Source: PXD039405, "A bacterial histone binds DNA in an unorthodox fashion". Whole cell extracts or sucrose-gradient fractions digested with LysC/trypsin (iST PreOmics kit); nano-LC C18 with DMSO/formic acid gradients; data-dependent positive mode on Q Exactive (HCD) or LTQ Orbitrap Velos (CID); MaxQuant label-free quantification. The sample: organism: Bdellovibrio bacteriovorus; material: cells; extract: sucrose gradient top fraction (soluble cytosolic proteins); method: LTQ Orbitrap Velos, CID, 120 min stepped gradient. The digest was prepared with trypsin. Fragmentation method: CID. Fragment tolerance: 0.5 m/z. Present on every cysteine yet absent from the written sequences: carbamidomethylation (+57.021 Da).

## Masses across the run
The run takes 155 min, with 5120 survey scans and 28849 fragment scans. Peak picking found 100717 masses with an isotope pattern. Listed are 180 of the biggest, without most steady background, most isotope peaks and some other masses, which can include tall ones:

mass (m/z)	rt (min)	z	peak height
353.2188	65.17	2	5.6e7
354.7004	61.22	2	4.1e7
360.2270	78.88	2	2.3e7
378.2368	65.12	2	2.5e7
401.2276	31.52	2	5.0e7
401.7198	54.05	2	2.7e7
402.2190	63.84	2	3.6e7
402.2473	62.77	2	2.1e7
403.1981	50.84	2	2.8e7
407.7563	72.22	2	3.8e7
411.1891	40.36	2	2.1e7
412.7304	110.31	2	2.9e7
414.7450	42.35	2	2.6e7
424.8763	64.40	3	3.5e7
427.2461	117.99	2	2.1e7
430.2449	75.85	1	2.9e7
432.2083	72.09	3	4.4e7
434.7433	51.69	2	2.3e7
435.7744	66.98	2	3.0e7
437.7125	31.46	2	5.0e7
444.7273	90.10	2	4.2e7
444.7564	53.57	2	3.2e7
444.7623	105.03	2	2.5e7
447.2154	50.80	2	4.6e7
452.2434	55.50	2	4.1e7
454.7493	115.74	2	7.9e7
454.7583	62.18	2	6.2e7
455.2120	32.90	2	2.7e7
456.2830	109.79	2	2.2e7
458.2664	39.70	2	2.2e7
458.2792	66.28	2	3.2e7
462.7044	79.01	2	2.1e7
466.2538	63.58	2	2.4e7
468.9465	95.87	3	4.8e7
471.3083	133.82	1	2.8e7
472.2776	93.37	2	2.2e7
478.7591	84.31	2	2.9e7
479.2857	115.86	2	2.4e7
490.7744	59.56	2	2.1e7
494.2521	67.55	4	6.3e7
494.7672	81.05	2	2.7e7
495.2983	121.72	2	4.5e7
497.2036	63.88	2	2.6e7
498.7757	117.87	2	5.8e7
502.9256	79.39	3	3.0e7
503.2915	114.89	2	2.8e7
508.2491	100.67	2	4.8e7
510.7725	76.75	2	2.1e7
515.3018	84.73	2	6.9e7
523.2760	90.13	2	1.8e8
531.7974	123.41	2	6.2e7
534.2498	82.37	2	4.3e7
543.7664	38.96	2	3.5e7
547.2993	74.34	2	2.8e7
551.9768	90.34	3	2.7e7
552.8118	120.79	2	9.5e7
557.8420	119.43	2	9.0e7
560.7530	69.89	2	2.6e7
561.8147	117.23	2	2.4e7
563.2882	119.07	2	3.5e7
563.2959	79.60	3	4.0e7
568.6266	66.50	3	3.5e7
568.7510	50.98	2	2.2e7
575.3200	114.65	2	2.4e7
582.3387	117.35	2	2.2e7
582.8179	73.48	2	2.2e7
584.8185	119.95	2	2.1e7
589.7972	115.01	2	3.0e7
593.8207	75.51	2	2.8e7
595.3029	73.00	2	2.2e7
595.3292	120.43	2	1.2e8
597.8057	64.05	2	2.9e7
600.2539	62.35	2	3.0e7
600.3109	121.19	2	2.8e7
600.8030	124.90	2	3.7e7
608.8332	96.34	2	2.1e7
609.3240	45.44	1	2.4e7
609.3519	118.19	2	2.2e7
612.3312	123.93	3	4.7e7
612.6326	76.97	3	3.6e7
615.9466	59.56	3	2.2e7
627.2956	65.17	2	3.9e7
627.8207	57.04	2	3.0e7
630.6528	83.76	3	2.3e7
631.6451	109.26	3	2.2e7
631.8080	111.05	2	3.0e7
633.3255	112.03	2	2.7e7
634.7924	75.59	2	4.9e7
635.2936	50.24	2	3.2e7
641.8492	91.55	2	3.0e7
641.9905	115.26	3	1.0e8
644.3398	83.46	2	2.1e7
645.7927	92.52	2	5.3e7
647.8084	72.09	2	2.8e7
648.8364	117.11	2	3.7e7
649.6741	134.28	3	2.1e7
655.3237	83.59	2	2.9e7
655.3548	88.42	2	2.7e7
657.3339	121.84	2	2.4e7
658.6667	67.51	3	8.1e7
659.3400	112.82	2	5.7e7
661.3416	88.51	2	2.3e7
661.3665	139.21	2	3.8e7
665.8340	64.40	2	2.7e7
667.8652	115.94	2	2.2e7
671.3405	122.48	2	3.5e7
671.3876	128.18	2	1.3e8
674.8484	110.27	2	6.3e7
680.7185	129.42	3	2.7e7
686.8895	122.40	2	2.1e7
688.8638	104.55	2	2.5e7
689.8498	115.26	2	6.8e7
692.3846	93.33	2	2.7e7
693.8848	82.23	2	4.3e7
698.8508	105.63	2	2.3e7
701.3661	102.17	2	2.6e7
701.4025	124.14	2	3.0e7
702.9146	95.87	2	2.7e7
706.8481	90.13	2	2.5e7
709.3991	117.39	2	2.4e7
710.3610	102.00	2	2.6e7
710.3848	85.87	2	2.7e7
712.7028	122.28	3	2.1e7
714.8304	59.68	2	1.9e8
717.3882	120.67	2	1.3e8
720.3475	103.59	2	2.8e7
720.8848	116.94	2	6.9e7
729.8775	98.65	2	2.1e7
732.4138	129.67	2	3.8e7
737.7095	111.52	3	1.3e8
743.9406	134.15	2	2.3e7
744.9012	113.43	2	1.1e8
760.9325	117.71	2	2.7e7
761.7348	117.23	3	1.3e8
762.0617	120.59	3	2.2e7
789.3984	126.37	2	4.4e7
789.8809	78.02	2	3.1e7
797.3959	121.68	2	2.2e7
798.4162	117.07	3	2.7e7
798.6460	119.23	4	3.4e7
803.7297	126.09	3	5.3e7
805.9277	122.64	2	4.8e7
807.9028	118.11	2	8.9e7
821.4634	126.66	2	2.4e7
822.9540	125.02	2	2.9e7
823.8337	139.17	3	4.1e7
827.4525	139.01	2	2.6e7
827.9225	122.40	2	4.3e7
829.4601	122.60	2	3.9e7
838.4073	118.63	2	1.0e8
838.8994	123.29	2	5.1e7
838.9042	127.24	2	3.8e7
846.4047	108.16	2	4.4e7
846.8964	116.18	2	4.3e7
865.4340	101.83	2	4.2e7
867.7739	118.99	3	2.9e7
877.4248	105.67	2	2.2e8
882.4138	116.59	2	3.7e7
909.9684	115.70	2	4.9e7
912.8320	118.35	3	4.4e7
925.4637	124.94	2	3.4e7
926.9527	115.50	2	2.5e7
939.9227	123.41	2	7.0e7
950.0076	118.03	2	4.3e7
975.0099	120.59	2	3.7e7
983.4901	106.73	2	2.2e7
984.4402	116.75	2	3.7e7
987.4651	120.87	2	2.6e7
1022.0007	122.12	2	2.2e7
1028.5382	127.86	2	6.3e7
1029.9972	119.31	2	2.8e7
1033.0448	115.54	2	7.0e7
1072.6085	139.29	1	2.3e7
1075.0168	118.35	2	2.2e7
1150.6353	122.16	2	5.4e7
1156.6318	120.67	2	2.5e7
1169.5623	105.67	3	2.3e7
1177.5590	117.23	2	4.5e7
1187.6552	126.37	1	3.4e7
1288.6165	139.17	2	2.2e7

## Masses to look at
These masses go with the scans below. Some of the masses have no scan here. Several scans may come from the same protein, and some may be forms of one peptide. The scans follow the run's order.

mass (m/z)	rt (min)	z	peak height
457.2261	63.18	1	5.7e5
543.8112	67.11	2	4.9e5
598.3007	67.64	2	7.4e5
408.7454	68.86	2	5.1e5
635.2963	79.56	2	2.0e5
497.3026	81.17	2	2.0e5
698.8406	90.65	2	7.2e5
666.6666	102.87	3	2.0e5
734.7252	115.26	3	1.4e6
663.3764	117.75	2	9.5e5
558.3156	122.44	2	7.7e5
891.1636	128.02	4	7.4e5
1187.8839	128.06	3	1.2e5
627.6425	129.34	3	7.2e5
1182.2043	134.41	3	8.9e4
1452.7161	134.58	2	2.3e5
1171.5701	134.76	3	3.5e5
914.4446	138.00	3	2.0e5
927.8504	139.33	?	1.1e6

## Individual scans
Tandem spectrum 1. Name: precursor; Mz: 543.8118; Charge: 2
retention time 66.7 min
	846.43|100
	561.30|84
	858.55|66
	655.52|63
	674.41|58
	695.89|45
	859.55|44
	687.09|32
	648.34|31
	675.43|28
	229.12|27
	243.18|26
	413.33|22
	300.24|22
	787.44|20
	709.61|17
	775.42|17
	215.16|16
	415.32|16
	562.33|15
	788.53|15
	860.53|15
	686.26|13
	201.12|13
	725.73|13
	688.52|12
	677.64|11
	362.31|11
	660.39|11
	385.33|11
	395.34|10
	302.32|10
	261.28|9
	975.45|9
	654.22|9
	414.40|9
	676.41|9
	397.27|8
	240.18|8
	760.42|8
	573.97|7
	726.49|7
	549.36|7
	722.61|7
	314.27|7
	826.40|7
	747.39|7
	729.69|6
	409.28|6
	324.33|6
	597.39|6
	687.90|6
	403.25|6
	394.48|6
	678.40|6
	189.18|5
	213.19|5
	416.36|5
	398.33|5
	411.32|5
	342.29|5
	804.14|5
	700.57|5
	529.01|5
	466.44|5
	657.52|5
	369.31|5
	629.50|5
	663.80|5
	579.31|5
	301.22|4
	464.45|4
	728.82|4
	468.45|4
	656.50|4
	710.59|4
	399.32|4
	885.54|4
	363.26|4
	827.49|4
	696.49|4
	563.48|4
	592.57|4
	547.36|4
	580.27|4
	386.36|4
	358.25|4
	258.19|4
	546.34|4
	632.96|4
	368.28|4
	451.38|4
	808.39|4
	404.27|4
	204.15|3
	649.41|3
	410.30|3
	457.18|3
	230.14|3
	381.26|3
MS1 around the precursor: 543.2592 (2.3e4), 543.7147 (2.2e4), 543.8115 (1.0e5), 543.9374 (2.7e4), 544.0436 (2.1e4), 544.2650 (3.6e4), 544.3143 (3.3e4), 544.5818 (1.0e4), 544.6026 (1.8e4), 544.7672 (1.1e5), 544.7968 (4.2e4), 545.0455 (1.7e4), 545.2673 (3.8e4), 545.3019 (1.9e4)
Peak identities: 204.15 y2+ +GK, 261.28 y3+ +G, 362.31 y4+ +T, 561.30 y6+ +QA, 674.41 y7+ +L, 787.44 y8+ +L, 858.55 y9+ +A, 229.12 b2+ +VE, 300.24 b3+ +A, 413.33 b4+ +L, 243.18 y3-H2O+, 395.34 b4-H2O+, 808.39 b8-H2O+, 201.12 a2+, 385.33 a4+ or y8-H2O++, 562.33 y6+ isotope, 675.43 y7+ isotope, 859.55 y9+ isotope
First choice: VEALLQATGGK
Probability: 0.99

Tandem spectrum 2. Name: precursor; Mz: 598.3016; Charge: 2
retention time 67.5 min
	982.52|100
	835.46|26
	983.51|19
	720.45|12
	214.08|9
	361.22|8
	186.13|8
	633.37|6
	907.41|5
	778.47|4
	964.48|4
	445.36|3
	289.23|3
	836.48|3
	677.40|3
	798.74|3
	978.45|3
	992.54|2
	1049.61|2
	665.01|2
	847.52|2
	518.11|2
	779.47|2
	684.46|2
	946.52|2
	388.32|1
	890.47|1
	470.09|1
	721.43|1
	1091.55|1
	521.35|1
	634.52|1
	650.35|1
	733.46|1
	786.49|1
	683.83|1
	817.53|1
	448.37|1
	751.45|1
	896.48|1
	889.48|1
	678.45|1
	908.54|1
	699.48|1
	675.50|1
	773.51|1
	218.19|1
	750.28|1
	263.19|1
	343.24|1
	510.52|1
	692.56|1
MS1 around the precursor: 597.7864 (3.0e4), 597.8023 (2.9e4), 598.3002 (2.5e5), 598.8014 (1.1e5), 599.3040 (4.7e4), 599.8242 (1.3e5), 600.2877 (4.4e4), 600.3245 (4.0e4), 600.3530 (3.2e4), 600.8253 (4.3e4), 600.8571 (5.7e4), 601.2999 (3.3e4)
Peak identities: 289.23 y3+ +AAK, 445.36 y5+ +GV, 720.45 y8+ +SST, 835.46 y9+ +D, 982.52 y10+ +F, 214.08 b2+ +NV, 361.22 b3+ +F, 907.41 b9+, 978.45 b10+ +A, 1049.61 b11+ +A, 964.48 y10-H2O+, 186.13 a2+, 721.43 y8+ isotope, 836.48 y9+ isotope, 908.54 b9+ isotope, 983.51 y10+ isotope
First choice: NVFDSSTGVAAK
Probability: 0.99

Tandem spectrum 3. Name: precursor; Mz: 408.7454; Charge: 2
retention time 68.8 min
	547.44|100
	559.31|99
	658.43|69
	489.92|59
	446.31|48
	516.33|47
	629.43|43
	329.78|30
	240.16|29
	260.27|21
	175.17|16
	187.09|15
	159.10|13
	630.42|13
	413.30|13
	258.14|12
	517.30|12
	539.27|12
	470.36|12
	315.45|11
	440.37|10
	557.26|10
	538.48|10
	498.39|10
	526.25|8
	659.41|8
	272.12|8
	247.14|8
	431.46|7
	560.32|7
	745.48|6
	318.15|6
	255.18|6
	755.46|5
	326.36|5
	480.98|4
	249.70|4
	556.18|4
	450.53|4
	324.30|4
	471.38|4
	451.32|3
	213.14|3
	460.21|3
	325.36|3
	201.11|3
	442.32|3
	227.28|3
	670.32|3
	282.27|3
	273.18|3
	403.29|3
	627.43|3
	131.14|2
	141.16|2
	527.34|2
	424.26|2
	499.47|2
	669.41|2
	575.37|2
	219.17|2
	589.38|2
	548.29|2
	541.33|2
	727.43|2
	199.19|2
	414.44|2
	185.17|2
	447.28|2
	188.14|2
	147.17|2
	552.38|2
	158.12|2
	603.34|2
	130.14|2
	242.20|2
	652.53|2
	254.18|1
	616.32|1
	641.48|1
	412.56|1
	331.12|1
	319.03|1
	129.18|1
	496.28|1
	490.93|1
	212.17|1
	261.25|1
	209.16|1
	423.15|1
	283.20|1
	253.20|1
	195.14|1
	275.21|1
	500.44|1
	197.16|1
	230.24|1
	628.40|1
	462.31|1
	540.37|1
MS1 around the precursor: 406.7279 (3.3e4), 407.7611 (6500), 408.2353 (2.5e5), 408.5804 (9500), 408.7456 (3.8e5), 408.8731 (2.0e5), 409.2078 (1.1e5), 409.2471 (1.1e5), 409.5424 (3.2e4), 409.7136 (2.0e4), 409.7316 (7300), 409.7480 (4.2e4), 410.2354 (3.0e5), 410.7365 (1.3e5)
Peak identities: 260.27 y2+ +IK, 446.31 y4+ +AD, 559.31 y5+ +L, 658.43 y6+ +V, 329.78 y6++, 745.48 y7+ +S, 159.10 b2+ +AS, 258.14 b3+ +V, 442.32 b5+ +LA, 557.26 b6+ +D, 670.32 b7+ +I, 541.33 y5-H2O+, 727.43 y7-H2O+, 141.16 b2-H2O+, 240.16 b3-H2O+, 424.26 b5-H2O+, 539.27 b6-H2O+, 131.14 a2+, 447.28 y4+ isotope, 540.37 b6-H2O+ isotope, 560.32 y5+ isotope, 659.41 y6+ isotope
First choice: ASVLADIK
Probability: 0.99

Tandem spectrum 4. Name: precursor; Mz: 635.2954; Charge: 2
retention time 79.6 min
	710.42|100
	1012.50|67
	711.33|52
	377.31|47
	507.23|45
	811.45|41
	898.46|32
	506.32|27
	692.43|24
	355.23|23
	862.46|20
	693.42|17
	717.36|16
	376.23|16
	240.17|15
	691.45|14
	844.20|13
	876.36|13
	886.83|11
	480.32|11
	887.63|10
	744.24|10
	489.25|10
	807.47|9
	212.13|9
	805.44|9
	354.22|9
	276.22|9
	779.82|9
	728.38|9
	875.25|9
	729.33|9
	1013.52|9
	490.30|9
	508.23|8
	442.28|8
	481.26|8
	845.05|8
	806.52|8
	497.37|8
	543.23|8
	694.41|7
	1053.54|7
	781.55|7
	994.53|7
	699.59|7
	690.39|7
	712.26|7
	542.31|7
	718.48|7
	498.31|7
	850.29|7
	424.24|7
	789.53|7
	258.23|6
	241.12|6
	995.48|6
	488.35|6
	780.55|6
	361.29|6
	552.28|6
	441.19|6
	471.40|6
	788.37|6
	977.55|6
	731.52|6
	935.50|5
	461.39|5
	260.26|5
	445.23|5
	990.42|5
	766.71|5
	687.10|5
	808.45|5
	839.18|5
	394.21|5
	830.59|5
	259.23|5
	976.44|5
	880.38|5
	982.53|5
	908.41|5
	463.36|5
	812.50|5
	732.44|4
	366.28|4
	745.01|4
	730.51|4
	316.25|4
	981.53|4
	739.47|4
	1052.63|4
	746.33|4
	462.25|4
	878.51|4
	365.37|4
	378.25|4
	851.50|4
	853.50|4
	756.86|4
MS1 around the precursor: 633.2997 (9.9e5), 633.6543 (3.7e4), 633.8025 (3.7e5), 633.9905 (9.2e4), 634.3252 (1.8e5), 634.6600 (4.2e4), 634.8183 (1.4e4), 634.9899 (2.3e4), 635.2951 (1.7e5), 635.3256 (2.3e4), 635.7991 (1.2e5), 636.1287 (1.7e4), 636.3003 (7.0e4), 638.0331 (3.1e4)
Peak identities: 276.22 y2+ +TR, 377.31 y3+ +T, 710.42 y5+ +WF, 811.45 y6+ +T, 898.46 y7+ +S, 1012.50 y8+ +N, 507.23 y8++, 746.33 b6+, 506.32 y4-H2O+, 692.43 y5-H2O+, 240.17 b2-H2O+, 354.22 b3-H2O+, 355.23 b3-NH3+, 441.19 b4-H2O+, 442.28 b4-NH3+, 542.31 b5-H2O+, 543.23 b5-NH3+, 728.38 b6-H2O+, 876.36 b7-NH3+, 976.44 b8-H2O+, 378.25 y3+ isotope, 711.33 y5+ isotope, 812.50 y6+ isotope, 1013.52 y8+ isotope
First choice: QENSTWFTTR
Probability: 0.99

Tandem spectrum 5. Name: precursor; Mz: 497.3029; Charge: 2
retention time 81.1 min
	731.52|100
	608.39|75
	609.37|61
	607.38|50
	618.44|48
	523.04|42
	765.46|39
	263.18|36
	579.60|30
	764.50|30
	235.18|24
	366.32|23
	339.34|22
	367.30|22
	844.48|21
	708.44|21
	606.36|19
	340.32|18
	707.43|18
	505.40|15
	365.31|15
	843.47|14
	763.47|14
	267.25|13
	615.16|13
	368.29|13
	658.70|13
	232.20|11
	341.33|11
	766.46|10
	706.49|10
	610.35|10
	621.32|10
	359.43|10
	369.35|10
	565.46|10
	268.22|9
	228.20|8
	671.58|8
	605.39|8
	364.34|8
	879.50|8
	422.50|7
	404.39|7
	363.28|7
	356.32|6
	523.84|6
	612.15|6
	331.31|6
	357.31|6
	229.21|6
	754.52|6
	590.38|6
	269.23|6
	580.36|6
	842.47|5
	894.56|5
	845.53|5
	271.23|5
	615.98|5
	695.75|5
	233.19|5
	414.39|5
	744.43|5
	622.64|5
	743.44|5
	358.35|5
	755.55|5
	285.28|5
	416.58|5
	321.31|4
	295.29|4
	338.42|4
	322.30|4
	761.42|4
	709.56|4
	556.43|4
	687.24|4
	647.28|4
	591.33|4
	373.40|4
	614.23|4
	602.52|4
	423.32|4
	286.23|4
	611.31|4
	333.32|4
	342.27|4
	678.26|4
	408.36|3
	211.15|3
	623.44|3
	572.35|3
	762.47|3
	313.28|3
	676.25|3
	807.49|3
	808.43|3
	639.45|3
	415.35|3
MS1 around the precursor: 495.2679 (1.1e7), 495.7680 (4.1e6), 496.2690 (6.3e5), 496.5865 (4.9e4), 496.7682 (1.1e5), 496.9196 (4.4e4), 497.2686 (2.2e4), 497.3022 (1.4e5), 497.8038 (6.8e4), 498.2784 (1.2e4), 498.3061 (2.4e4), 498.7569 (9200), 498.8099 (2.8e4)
Peak identities: 333.32 y3+ +SVK, 404.39 y4+ +A, 505.40 y5+ +T, 618.44 y6+ +I, 731.52 y7+ +I, 366.32 y7++, 894.56 y8+ +Y, 263.18 b2+ +VY, 590.38 b5+ +IIT, 572.35 b5-H2O+, 235.18 a2+
First choice: VYIITASVK
Probability: 0.98

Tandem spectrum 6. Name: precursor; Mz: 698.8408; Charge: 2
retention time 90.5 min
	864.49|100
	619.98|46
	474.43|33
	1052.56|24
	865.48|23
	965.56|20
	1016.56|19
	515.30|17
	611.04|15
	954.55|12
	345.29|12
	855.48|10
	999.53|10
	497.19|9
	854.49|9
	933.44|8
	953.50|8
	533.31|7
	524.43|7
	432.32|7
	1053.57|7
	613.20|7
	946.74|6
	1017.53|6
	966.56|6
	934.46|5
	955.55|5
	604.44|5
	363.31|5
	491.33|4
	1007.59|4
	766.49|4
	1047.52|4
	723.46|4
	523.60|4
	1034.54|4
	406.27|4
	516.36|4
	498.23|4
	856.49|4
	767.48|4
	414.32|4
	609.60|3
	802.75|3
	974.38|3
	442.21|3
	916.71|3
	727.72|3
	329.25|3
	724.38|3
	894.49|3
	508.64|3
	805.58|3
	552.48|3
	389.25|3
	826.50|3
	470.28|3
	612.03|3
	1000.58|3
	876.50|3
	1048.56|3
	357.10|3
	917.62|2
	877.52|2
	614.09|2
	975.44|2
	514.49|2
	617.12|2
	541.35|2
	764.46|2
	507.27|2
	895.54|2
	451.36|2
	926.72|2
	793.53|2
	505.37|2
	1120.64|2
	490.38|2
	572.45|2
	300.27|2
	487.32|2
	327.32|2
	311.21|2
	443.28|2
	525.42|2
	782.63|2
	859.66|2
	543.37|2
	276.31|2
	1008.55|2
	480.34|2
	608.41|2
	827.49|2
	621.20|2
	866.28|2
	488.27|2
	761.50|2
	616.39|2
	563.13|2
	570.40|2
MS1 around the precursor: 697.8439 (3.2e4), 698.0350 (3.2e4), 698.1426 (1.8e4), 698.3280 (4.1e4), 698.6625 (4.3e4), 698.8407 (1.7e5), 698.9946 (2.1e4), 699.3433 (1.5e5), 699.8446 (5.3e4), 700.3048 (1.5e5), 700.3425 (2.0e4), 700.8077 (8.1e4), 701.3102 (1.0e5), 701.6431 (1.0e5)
Peak identities: 363.31 y3+ +SEK, 491.33 y4+ +Q, 604.44 y5+ +L, 864.49 y7+ +PY, 965.56 y8+ +T, 1052.56 y9+ +S, 619.98 y10++ +W, 345.29 b3+ +SAW, 432.32 b4+ +S, 533.31 b5+ +T, 474.43 y8-H2O++, 611.04 y10-H2O++, 414.32 b4-H2O+, 515.30 b5-H2O+, 1016.56 b9-H2O+, 516.36 b5-H2O+ isotope, 865.48 y7+ isotope, 966.56 y8+ isotope, 1053.57 y9+ isotope
First choice: SAWSTPYLQSEK
Probability: 0.99

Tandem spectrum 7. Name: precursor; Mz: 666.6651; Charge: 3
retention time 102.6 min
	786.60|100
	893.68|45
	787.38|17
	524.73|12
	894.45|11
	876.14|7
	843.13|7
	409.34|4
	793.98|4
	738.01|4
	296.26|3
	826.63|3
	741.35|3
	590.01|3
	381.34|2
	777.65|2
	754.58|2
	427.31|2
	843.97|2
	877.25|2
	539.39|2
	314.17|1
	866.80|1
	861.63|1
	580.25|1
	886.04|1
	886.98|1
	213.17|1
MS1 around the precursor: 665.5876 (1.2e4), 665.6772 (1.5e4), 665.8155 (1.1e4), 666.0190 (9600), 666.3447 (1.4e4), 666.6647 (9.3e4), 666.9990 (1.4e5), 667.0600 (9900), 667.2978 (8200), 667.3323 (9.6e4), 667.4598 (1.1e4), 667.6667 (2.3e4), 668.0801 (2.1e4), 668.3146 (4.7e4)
Peak identities: 738.01 y11++, 786.60 y12++ +P, 524.73 y12+++, 843.13 y13++ +L, 893.68 y14++ +T, 213.17 b2+ +LV, 427.31 b4+ +TL, 296.26 b3-H2O+, 409.34 b4-H2O+
First choice: LVTLPPQPWEHYENM(+15.99)K
Probability: 0.90

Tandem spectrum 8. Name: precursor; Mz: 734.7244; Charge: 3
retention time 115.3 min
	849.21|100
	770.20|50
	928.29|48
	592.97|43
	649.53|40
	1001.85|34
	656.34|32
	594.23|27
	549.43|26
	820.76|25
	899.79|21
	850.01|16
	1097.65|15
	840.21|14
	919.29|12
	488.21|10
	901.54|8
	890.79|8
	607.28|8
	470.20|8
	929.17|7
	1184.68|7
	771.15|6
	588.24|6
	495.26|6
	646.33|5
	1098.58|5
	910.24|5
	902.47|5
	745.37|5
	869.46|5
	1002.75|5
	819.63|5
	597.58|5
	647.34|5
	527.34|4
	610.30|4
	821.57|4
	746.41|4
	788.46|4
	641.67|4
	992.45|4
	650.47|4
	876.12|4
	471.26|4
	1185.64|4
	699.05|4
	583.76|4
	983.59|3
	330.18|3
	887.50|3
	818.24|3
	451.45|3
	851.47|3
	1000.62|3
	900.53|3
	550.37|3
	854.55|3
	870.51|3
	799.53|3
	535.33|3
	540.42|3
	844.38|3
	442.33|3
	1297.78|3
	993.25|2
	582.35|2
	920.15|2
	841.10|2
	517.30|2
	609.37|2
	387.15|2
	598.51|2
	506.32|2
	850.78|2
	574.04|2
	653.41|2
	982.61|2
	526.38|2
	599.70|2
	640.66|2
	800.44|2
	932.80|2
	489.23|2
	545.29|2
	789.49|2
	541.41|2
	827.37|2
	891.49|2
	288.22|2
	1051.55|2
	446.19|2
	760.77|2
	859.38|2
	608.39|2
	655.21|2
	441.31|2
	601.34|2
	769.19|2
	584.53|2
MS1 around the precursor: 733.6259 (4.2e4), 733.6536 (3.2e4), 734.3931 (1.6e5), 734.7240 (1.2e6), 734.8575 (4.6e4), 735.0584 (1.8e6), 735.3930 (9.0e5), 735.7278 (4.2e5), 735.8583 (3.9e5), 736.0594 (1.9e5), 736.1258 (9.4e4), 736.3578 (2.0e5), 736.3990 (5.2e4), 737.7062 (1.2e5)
Peak identities: 495.26 y4+, 745.37 y6+ +LH, 844.38 y7+ +V, 901.54 y8+ +G, 1097.65 y10+ +PV, 549.43 y10++, 592.97 y11++ +S, 1297.78 y12+ +I, 649.53 y12++, 699.05 y13++ +V, 770.20 y15++ +AA, 820.76 y16++ +T, 849.21 y17++ +G, 899.79 y18++ +T, 928.29 y19++ +G, 1001.85 y20++ +F, 506.32 b5+, 854.55 b18++, 840.21 y17-H2O++, 594.23 y18-H2O+++, 919.29 y19-H2O++, 330.18 b3-H2O+, 387.15 b4-H2O+, 488.21 b5-H2O+, 646.33 b7-H2O+, 887.50 b10-H2O+, 489.23 b5-H2O+ isotope, 902.47 y8+ isotope, 1098.58 y10+ isotope
First choice: EAFGTGTAAVISPVGVLHYQGK
Probability: 0.99

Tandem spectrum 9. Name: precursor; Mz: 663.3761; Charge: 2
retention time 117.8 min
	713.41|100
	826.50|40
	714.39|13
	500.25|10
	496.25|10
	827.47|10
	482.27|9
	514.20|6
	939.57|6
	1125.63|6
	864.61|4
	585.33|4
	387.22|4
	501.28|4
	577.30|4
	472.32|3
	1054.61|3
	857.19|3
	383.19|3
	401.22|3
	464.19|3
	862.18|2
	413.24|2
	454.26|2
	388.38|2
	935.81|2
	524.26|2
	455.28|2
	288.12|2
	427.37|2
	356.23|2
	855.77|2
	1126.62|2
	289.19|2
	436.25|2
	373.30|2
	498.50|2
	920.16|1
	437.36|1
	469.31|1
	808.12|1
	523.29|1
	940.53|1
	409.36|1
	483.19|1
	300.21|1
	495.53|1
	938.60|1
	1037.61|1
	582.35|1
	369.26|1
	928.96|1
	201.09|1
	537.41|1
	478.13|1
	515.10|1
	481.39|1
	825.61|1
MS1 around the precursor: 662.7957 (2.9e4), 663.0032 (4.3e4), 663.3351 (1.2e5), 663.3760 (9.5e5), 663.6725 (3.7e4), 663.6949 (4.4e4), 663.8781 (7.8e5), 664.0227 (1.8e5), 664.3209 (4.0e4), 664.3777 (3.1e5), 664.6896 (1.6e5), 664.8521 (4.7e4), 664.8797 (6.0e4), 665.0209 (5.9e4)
Peak identities: 713.41 y6+, 826.50 y7+ +L, 939.57 y8+ +I, 1054.61 y9+ +D, 1125.63 y10+ +A, 387.22 b4+, 500.25 b5+ +I, 482.27 b5-H2O+, 472.32 a5+, 585.33 a6+, 483.19 b5-H2O+ isotope, 714.39 y6+ isotope, 827.47 y7+ isotope, 940.53 y8+ isotope, 1126.62 y10+ isotope
First choice: VTADILPDLVNR
Probability: 0.99

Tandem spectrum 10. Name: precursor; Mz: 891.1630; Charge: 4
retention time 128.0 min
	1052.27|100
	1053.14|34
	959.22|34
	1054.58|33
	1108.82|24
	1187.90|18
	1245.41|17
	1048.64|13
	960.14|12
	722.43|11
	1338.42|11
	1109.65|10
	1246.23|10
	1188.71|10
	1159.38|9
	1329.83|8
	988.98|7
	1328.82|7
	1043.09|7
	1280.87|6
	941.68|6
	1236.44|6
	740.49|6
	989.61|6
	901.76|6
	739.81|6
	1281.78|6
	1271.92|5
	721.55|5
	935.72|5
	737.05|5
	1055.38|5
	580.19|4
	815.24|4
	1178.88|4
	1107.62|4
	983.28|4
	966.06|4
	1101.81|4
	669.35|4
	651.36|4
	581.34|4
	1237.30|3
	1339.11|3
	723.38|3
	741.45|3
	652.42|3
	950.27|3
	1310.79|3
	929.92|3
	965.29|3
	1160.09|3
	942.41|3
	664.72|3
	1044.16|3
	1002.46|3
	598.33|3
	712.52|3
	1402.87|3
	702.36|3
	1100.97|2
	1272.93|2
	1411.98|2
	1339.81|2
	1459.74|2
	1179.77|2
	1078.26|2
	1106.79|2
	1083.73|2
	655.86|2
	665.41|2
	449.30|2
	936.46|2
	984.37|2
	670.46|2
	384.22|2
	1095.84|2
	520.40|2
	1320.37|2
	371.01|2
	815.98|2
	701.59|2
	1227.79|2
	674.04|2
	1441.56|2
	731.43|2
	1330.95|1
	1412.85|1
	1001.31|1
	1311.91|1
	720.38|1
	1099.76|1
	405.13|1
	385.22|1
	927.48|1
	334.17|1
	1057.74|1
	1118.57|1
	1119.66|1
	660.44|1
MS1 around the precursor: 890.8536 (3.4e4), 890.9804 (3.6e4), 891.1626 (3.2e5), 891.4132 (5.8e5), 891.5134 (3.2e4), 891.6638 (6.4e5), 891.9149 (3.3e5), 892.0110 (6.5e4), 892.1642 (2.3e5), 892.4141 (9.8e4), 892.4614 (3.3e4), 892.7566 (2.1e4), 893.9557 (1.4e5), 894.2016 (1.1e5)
Peak identities: 959.22 y16++, 1052.27 y17++ +W, 1108.82 y18++ +L, 1159.38 y19++ +T, 1187.90 y20++ +G, 1245.41 y21++ +D, 1280.87 y22++ +A, 1338.42 y23++ +D, 1411.98 y24++ +F, 1054.58 y28+++, 598.33 b6+, 669.35 b7+ +A, 740.49 b8+ +A, 1002.46 b10+ +FD, 1459.74 b15+, 722.43 b8-H2O+, 1048.64 y28-H2O+++ or y28-NH3+++, 670.46 b7+ isotope, 741.45 b8+ isotope
First choice: QDSAPVAAFDADGTLWDTDLGETFFHHQIDNK
Probability: 0.99

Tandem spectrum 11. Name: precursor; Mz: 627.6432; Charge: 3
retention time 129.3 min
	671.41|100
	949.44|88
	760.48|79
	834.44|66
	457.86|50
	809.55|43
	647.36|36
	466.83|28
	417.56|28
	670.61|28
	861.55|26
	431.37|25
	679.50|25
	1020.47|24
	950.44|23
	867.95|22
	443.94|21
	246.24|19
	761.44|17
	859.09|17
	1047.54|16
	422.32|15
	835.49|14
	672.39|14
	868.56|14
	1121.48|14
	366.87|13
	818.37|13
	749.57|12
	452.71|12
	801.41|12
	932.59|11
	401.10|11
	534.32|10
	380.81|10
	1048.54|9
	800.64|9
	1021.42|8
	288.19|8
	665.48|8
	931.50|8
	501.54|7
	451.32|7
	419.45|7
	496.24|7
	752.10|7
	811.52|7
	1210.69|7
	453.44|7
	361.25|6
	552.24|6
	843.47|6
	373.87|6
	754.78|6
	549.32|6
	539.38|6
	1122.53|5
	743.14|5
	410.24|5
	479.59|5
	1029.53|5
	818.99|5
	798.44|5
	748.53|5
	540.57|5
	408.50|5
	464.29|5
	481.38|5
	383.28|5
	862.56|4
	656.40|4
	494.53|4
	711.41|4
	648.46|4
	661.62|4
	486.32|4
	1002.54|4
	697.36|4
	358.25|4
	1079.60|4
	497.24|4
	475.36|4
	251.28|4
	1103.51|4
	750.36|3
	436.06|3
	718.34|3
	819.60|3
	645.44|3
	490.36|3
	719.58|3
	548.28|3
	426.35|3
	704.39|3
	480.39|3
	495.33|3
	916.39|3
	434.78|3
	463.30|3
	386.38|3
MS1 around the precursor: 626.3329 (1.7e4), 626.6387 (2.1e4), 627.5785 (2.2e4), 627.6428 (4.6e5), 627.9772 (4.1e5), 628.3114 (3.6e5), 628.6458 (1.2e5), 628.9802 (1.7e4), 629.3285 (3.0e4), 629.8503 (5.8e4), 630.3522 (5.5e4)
Peak identities: 246.24 y2+ +VK, 361.25 y3+ +D, 671.41 y5+ +FY, 834.44 y6+ +Y, 949.44 y7+ +D, 475.36 y7++, 1020.47 y8+ +A, 1121.48 y9+ +T, 534.32 b4+, 647.36 b5+ +I, 760.48 b6+ +L, 380.81 b6++, 861.55 b7+ +T, 431.37 b7++, 932.59 b8+ +A, 466.83 b8++, 1047.54 b9+ +D, 1210.69 b10+ +Y, 679.50 b11++ +F, 818.37 b13++ +YD, 867.95 b14++ +V, 843.47 b7-H2O+, 422.32 b7-H2O++, 457.86 b8-H2O++, 1029.53 b9-H2O+, 670.61 b11-H2O++, 859.09 b14-H2O++, 809.55 b13-H2O++ or y13++, 648.46 b5+ isotope, 672.39 y5+ isotope, 761.44 b6+ isotope, 835.49 y6+ isotope, 862.56 b7+ isotope, 950.44 y7+ isotope, 1021.42 y8+ isotope, 1048.54 b9+ isotope, 1122.53 y9+ isotope
First choice: DFRDILTADYFYDVK
Probability: 0.99

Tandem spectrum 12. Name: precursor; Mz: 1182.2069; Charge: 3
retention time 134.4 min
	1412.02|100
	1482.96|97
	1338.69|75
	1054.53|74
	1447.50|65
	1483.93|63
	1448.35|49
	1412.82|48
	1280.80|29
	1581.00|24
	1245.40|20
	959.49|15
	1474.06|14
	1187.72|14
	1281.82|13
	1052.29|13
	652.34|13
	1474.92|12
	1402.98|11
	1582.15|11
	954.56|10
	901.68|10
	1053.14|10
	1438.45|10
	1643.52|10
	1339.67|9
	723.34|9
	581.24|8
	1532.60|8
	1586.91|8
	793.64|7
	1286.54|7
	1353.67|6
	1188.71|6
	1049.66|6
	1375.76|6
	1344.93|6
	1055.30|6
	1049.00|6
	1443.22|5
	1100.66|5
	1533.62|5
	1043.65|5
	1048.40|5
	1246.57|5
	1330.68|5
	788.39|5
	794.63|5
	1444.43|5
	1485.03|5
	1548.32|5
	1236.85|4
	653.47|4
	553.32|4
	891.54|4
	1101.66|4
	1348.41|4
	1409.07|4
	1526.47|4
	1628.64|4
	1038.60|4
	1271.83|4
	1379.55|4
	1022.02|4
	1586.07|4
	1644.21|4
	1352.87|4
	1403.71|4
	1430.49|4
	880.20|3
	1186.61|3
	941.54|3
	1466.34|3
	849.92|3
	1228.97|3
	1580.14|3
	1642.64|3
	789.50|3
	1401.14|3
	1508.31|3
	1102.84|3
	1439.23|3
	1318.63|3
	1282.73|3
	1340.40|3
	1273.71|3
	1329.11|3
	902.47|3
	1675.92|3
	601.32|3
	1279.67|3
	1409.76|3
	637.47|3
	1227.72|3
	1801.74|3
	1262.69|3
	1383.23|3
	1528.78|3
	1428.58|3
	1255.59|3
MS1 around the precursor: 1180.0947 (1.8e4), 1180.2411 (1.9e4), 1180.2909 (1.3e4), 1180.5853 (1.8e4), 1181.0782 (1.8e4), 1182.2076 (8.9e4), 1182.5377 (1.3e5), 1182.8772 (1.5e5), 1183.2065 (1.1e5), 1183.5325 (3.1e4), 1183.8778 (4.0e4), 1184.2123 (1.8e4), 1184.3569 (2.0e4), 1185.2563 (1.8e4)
Compared with scan 10, this peptide measures about 17.02 Da lighter. Shared peaks include that scan's y17++, y20++, y22++, y24++ and y28+++. Moved by the same mass: scan 10's b6+ to 581.24, b7+ to 652.34, b8+ to 723.34.
Peak identities: 891.54 y7+, 1286.54 y10+ +TFF, 1801.74 y15+, 901.68 y15++, 1052.29 y17++ +WD, 1187.72 y20++ +GTL, 1280.80 y22++ +AD, 1412.02 y24++ +FD, 1447.50 y25++ +A, 1482.96 y26++ +A, 1532.60 y27++ +V, 1581.00 y28++ +P, 1054.53 y28+++, 581.24 b6+, 652.34 b7+ +A, 723.34 b8+ +A, 1628.64 b16+, 1528.78 b28++, 1245.40 y21++ or b24-H2O++, 1402.98 y24-H2O++ or y24-NH3++, 1474.06 y26-H2O++ or y26-NH3++, 653.47 b7+ isotope
First choice: (-17.03)-QDSAPVAAFDADGTLWDTDLGETFFHHQIDNK
Probability: 0.99

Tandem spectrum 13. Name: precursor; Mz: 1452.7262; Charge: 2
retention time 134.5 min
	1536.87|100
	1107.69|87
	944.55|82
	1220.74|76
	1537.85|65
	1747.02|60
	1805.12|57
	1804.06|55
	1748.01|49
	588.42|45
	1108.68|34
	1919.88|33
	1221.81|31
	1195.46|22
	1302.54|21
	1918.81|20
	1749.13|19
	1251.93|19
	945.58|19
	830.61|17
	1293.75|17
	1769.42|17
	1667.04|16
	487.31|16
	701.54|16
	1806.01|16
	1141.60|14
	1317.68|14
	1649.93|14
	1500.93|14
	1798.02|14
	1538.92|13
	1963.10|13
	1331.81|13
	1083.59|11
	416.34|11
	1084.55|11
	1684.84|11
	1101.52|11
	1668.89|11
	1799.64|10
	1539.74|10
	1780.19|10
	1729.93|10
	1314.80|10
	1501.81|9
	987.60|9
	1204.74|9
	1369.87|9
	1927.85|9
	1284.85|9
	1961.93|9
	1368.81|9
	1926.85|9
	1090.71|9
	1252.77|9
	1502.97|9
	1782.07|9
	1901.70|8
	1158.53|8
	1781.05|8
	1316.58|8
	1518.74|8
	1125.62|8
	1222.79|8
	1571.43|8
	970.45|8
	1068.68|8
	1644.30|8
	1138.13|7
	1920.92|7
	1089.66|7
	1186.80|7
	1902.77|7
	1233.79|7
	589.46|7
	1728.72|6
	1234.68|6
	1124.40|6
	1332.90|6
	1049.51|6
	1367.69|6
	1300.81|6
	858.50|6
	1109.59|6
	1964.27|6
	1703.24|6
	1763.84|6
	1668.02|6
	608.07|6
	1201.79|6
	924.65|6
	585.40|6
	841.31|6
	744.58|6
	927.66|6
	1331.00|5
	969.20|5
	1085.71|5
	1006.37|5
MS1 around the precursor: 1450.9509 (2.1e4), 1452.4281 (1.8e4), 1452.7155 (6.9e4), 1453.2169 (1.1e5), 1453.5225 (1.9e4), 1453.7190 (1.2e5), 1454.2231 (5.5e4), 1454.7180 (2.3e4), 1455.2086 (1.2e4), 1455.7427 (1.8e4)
Peak identities: 416.34 y3+ +IQR, 487.31 y4+ +A, 588.42 y5+ +T, 701.54 y6+ +I, 830.61 y7+ +E, 944.55 y8+ +N, 1107.69 y9+ +Y, 1220.74 y10+ +L, 1536.87 y13+ +STQ, 1649.93 y14+ +L, 1747.02 y15+ +P, 1804.06 y16+ +G, 1138.13 y20++, 1251.93 y22++ +IN, 744.58 b6+, 858.50 b7+ +N, 987.60 b8+ +E, 1101.52 b9+ +N, 1158.53 b10+ +G, 1368.81 b12+ +PL, 1684.84 b15+ +STQ, 1798.02 b16+ +L, 927.66 y8-NH3+, 1089.66 y9-H2O+, 1090.71 y9-NH3+, 1331.81 y11-NH3+, 841.31 b7-NH3+, 970.45 b8-NH3+, 1083.59 b9-H2O+, 1141.60 b10-NH3+, 589.46 y5+ isotope, 945.58 y8+ isotope, 1108.68 y9+ isotope, 1221.81 y10+ isotope, 1332.90 y11-NH3+ isotope, 1369.87 b12+ isotope, 1537.85 y13+ isotope, 1748.01 y15+ isotope, 1805.12 y16+ isotope
First choice: DWTINNNENGPLSTQLYNEITAIQR
Probability: 0.90

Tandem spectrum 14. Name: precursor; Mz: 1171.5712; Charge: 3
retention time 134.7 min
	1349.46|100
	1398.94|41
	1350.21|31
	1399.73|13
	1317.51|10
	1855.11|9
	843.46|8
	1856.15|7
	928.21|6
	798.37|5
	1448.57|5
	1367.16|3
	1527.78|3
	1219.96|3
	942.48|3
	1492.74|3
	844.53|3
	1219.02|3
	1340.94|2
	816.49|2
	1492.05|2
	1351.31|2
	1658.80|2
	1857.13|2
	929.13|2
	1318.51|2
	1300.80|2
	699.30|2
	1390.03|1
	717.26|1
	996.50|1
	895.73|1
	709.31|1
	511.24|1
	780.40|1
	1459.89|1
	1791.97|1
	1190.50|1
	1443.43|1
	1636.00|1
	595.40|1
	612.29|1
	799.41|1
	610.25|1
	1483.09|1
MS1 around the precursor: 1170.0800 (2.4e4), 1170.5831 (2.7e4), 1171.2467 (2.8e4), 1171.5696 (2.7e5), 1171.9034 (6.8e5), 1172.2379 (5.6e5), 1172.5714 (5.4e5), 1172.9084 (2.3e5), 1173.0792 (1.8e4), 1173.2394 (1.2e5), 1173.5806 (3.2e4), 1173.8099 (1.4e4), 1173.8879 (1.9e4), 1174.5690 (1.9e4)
Peak identities: 1855.11 y17+, 928.21 y17++, 1219.02 y23++, 1349.46 y25++ +PY, 1398.94 y26++ +V, 1448.57 y27++ +V, 816.49 b8+, 942.48 b19++, 798.37 b8-H2O+, 799.41 b8-H2O+ isotope, 1856.15 y17+ isotope
First choice: GWSEASVVPYGPLSLDPGASVFHYGQALFEGM(+15.99)K
Probability: 0.90

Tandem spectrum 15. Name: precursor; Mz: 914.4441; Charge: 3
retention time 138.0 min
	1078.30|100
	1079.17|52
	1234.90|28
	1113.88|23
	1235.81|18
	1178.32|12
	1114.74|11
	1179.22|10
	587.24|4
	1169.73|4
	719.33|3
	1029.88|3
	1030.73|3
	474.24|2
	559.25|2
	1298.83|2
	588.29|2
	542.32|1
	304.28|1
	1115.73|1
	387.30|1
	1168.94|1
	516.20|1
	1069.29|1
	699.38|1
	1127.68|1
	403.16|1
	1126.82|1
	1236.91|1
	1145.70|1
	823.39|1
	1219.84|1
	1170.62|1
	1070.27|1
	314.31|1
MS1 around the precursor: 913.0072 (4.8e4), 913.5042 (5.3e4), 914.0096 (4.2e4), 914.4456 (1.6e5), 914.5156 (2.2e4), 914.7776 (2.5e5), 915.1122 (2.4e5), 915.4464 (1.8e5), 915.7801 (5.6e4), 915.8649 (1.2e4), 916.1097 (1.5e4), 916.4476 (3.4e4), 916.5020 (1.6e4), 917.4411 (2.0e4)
Peak identities: 1029.88 y18++, 1078.30 y19++ +P, 1113.88 y20++ +A, 1178.32 y21++ +E, 1234.90 y22++ +L, 587.24 b5+, 588.29 b5+ isotope
First choice: LCLEAPPMDLFMEGLHQVVAADER
Probability: 0.90

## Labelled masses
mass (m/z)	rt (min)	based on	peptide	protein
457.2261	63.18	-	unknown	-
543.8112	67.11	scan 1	VEALLQATGGK	Putative haloacid dehalogenase-like hydrolase (Q6MR89)
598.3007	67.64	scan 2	NVFDSSTGVAAK	DUF1585 domain-containing protein (Q6MK78)
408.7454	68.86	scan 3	ASVLADIK	DUF1585 domain-containing protein (Q6MK78)
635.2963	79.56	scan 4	QENSTWFTTR	DUF1585 domain-containing protein (Q6MK78)
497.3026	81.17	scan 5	VYIITASVK	Putative haloacid dehalogenase-like hydrolase (Q6MR89)
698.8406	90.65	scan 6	SAWSTPYLQSEK	DUF1585 domain-containing protein (Q6MK78)
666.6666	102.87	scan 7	LVTLPPQPWEHYENM(+15.99)K	Putative haloacid dehalogenase-like hydrolase (Q6MR89)
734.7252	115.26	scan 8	EAFGTGTAAVISPVGVLHYQGK	ilvE
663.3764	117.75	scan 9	VTADILPDLVNR	DUF1585 domain-containing protein (Q6MK78)
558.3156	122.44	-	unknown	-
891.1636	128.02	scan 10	QDSAPVAAFDADGTLWDTDLGETFFHHQIDNK	Putative haloacid dehalogenase-like hydrolase (Q6MR89)
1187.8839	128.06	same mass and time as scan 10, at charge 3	QDSAPVAAFDADGTLWDTDLGETFFHHQIDNK	Putative haloacid dehalogenase-like hydrolase (Q6MR89)
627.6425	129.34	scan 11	DFRDILTADYFYDVK	DUF1585 domain-containing protein (Q6MK78)
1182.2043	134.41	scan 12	(-17.03)-QDSAPVAAFDADGTLWDTDLGETFFHHQIDNK	Putative haloacid dehalogenase-like hydrolase (Q6MR89)
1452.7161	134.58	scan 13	DWTINNNENGPLSTQLYNEITAIQR	ilvE
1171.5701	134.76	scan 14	GWSEASVVPYGPLSLDPGASVFHYGQALFEGM(+15.99)K	ilvE
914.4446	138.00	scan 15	LCLEAPPMDLFMEGLHQVVAADER	ilvE
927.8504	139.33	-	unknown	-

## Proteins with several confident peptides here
- Scans 1, 5, 7, 10 and 12: 4 peptides of Putative haloacid dehalogenase-like hydrolase (Bd0205, Q6MR89). These scans cover residues 24-71, 128-136 and 180-190 of its 247 residues.
- Scans 2, 3, 4, 6, 9 and 11: 6 peptides of DUF1585 domain-containing protein (Bd2532, Q6MK78). These scans cover residues 114-128, 171-182, 321-342, 385-392 and 491-502 of its 616 residues.
- Scans 8, 13, 14 and 15: 4 peptides of branched-chain-amino-acid transaminase (ilvE, Q6MNU9). These scans cover residues 41-73, 101-124 and 294-340 of its 355 residues.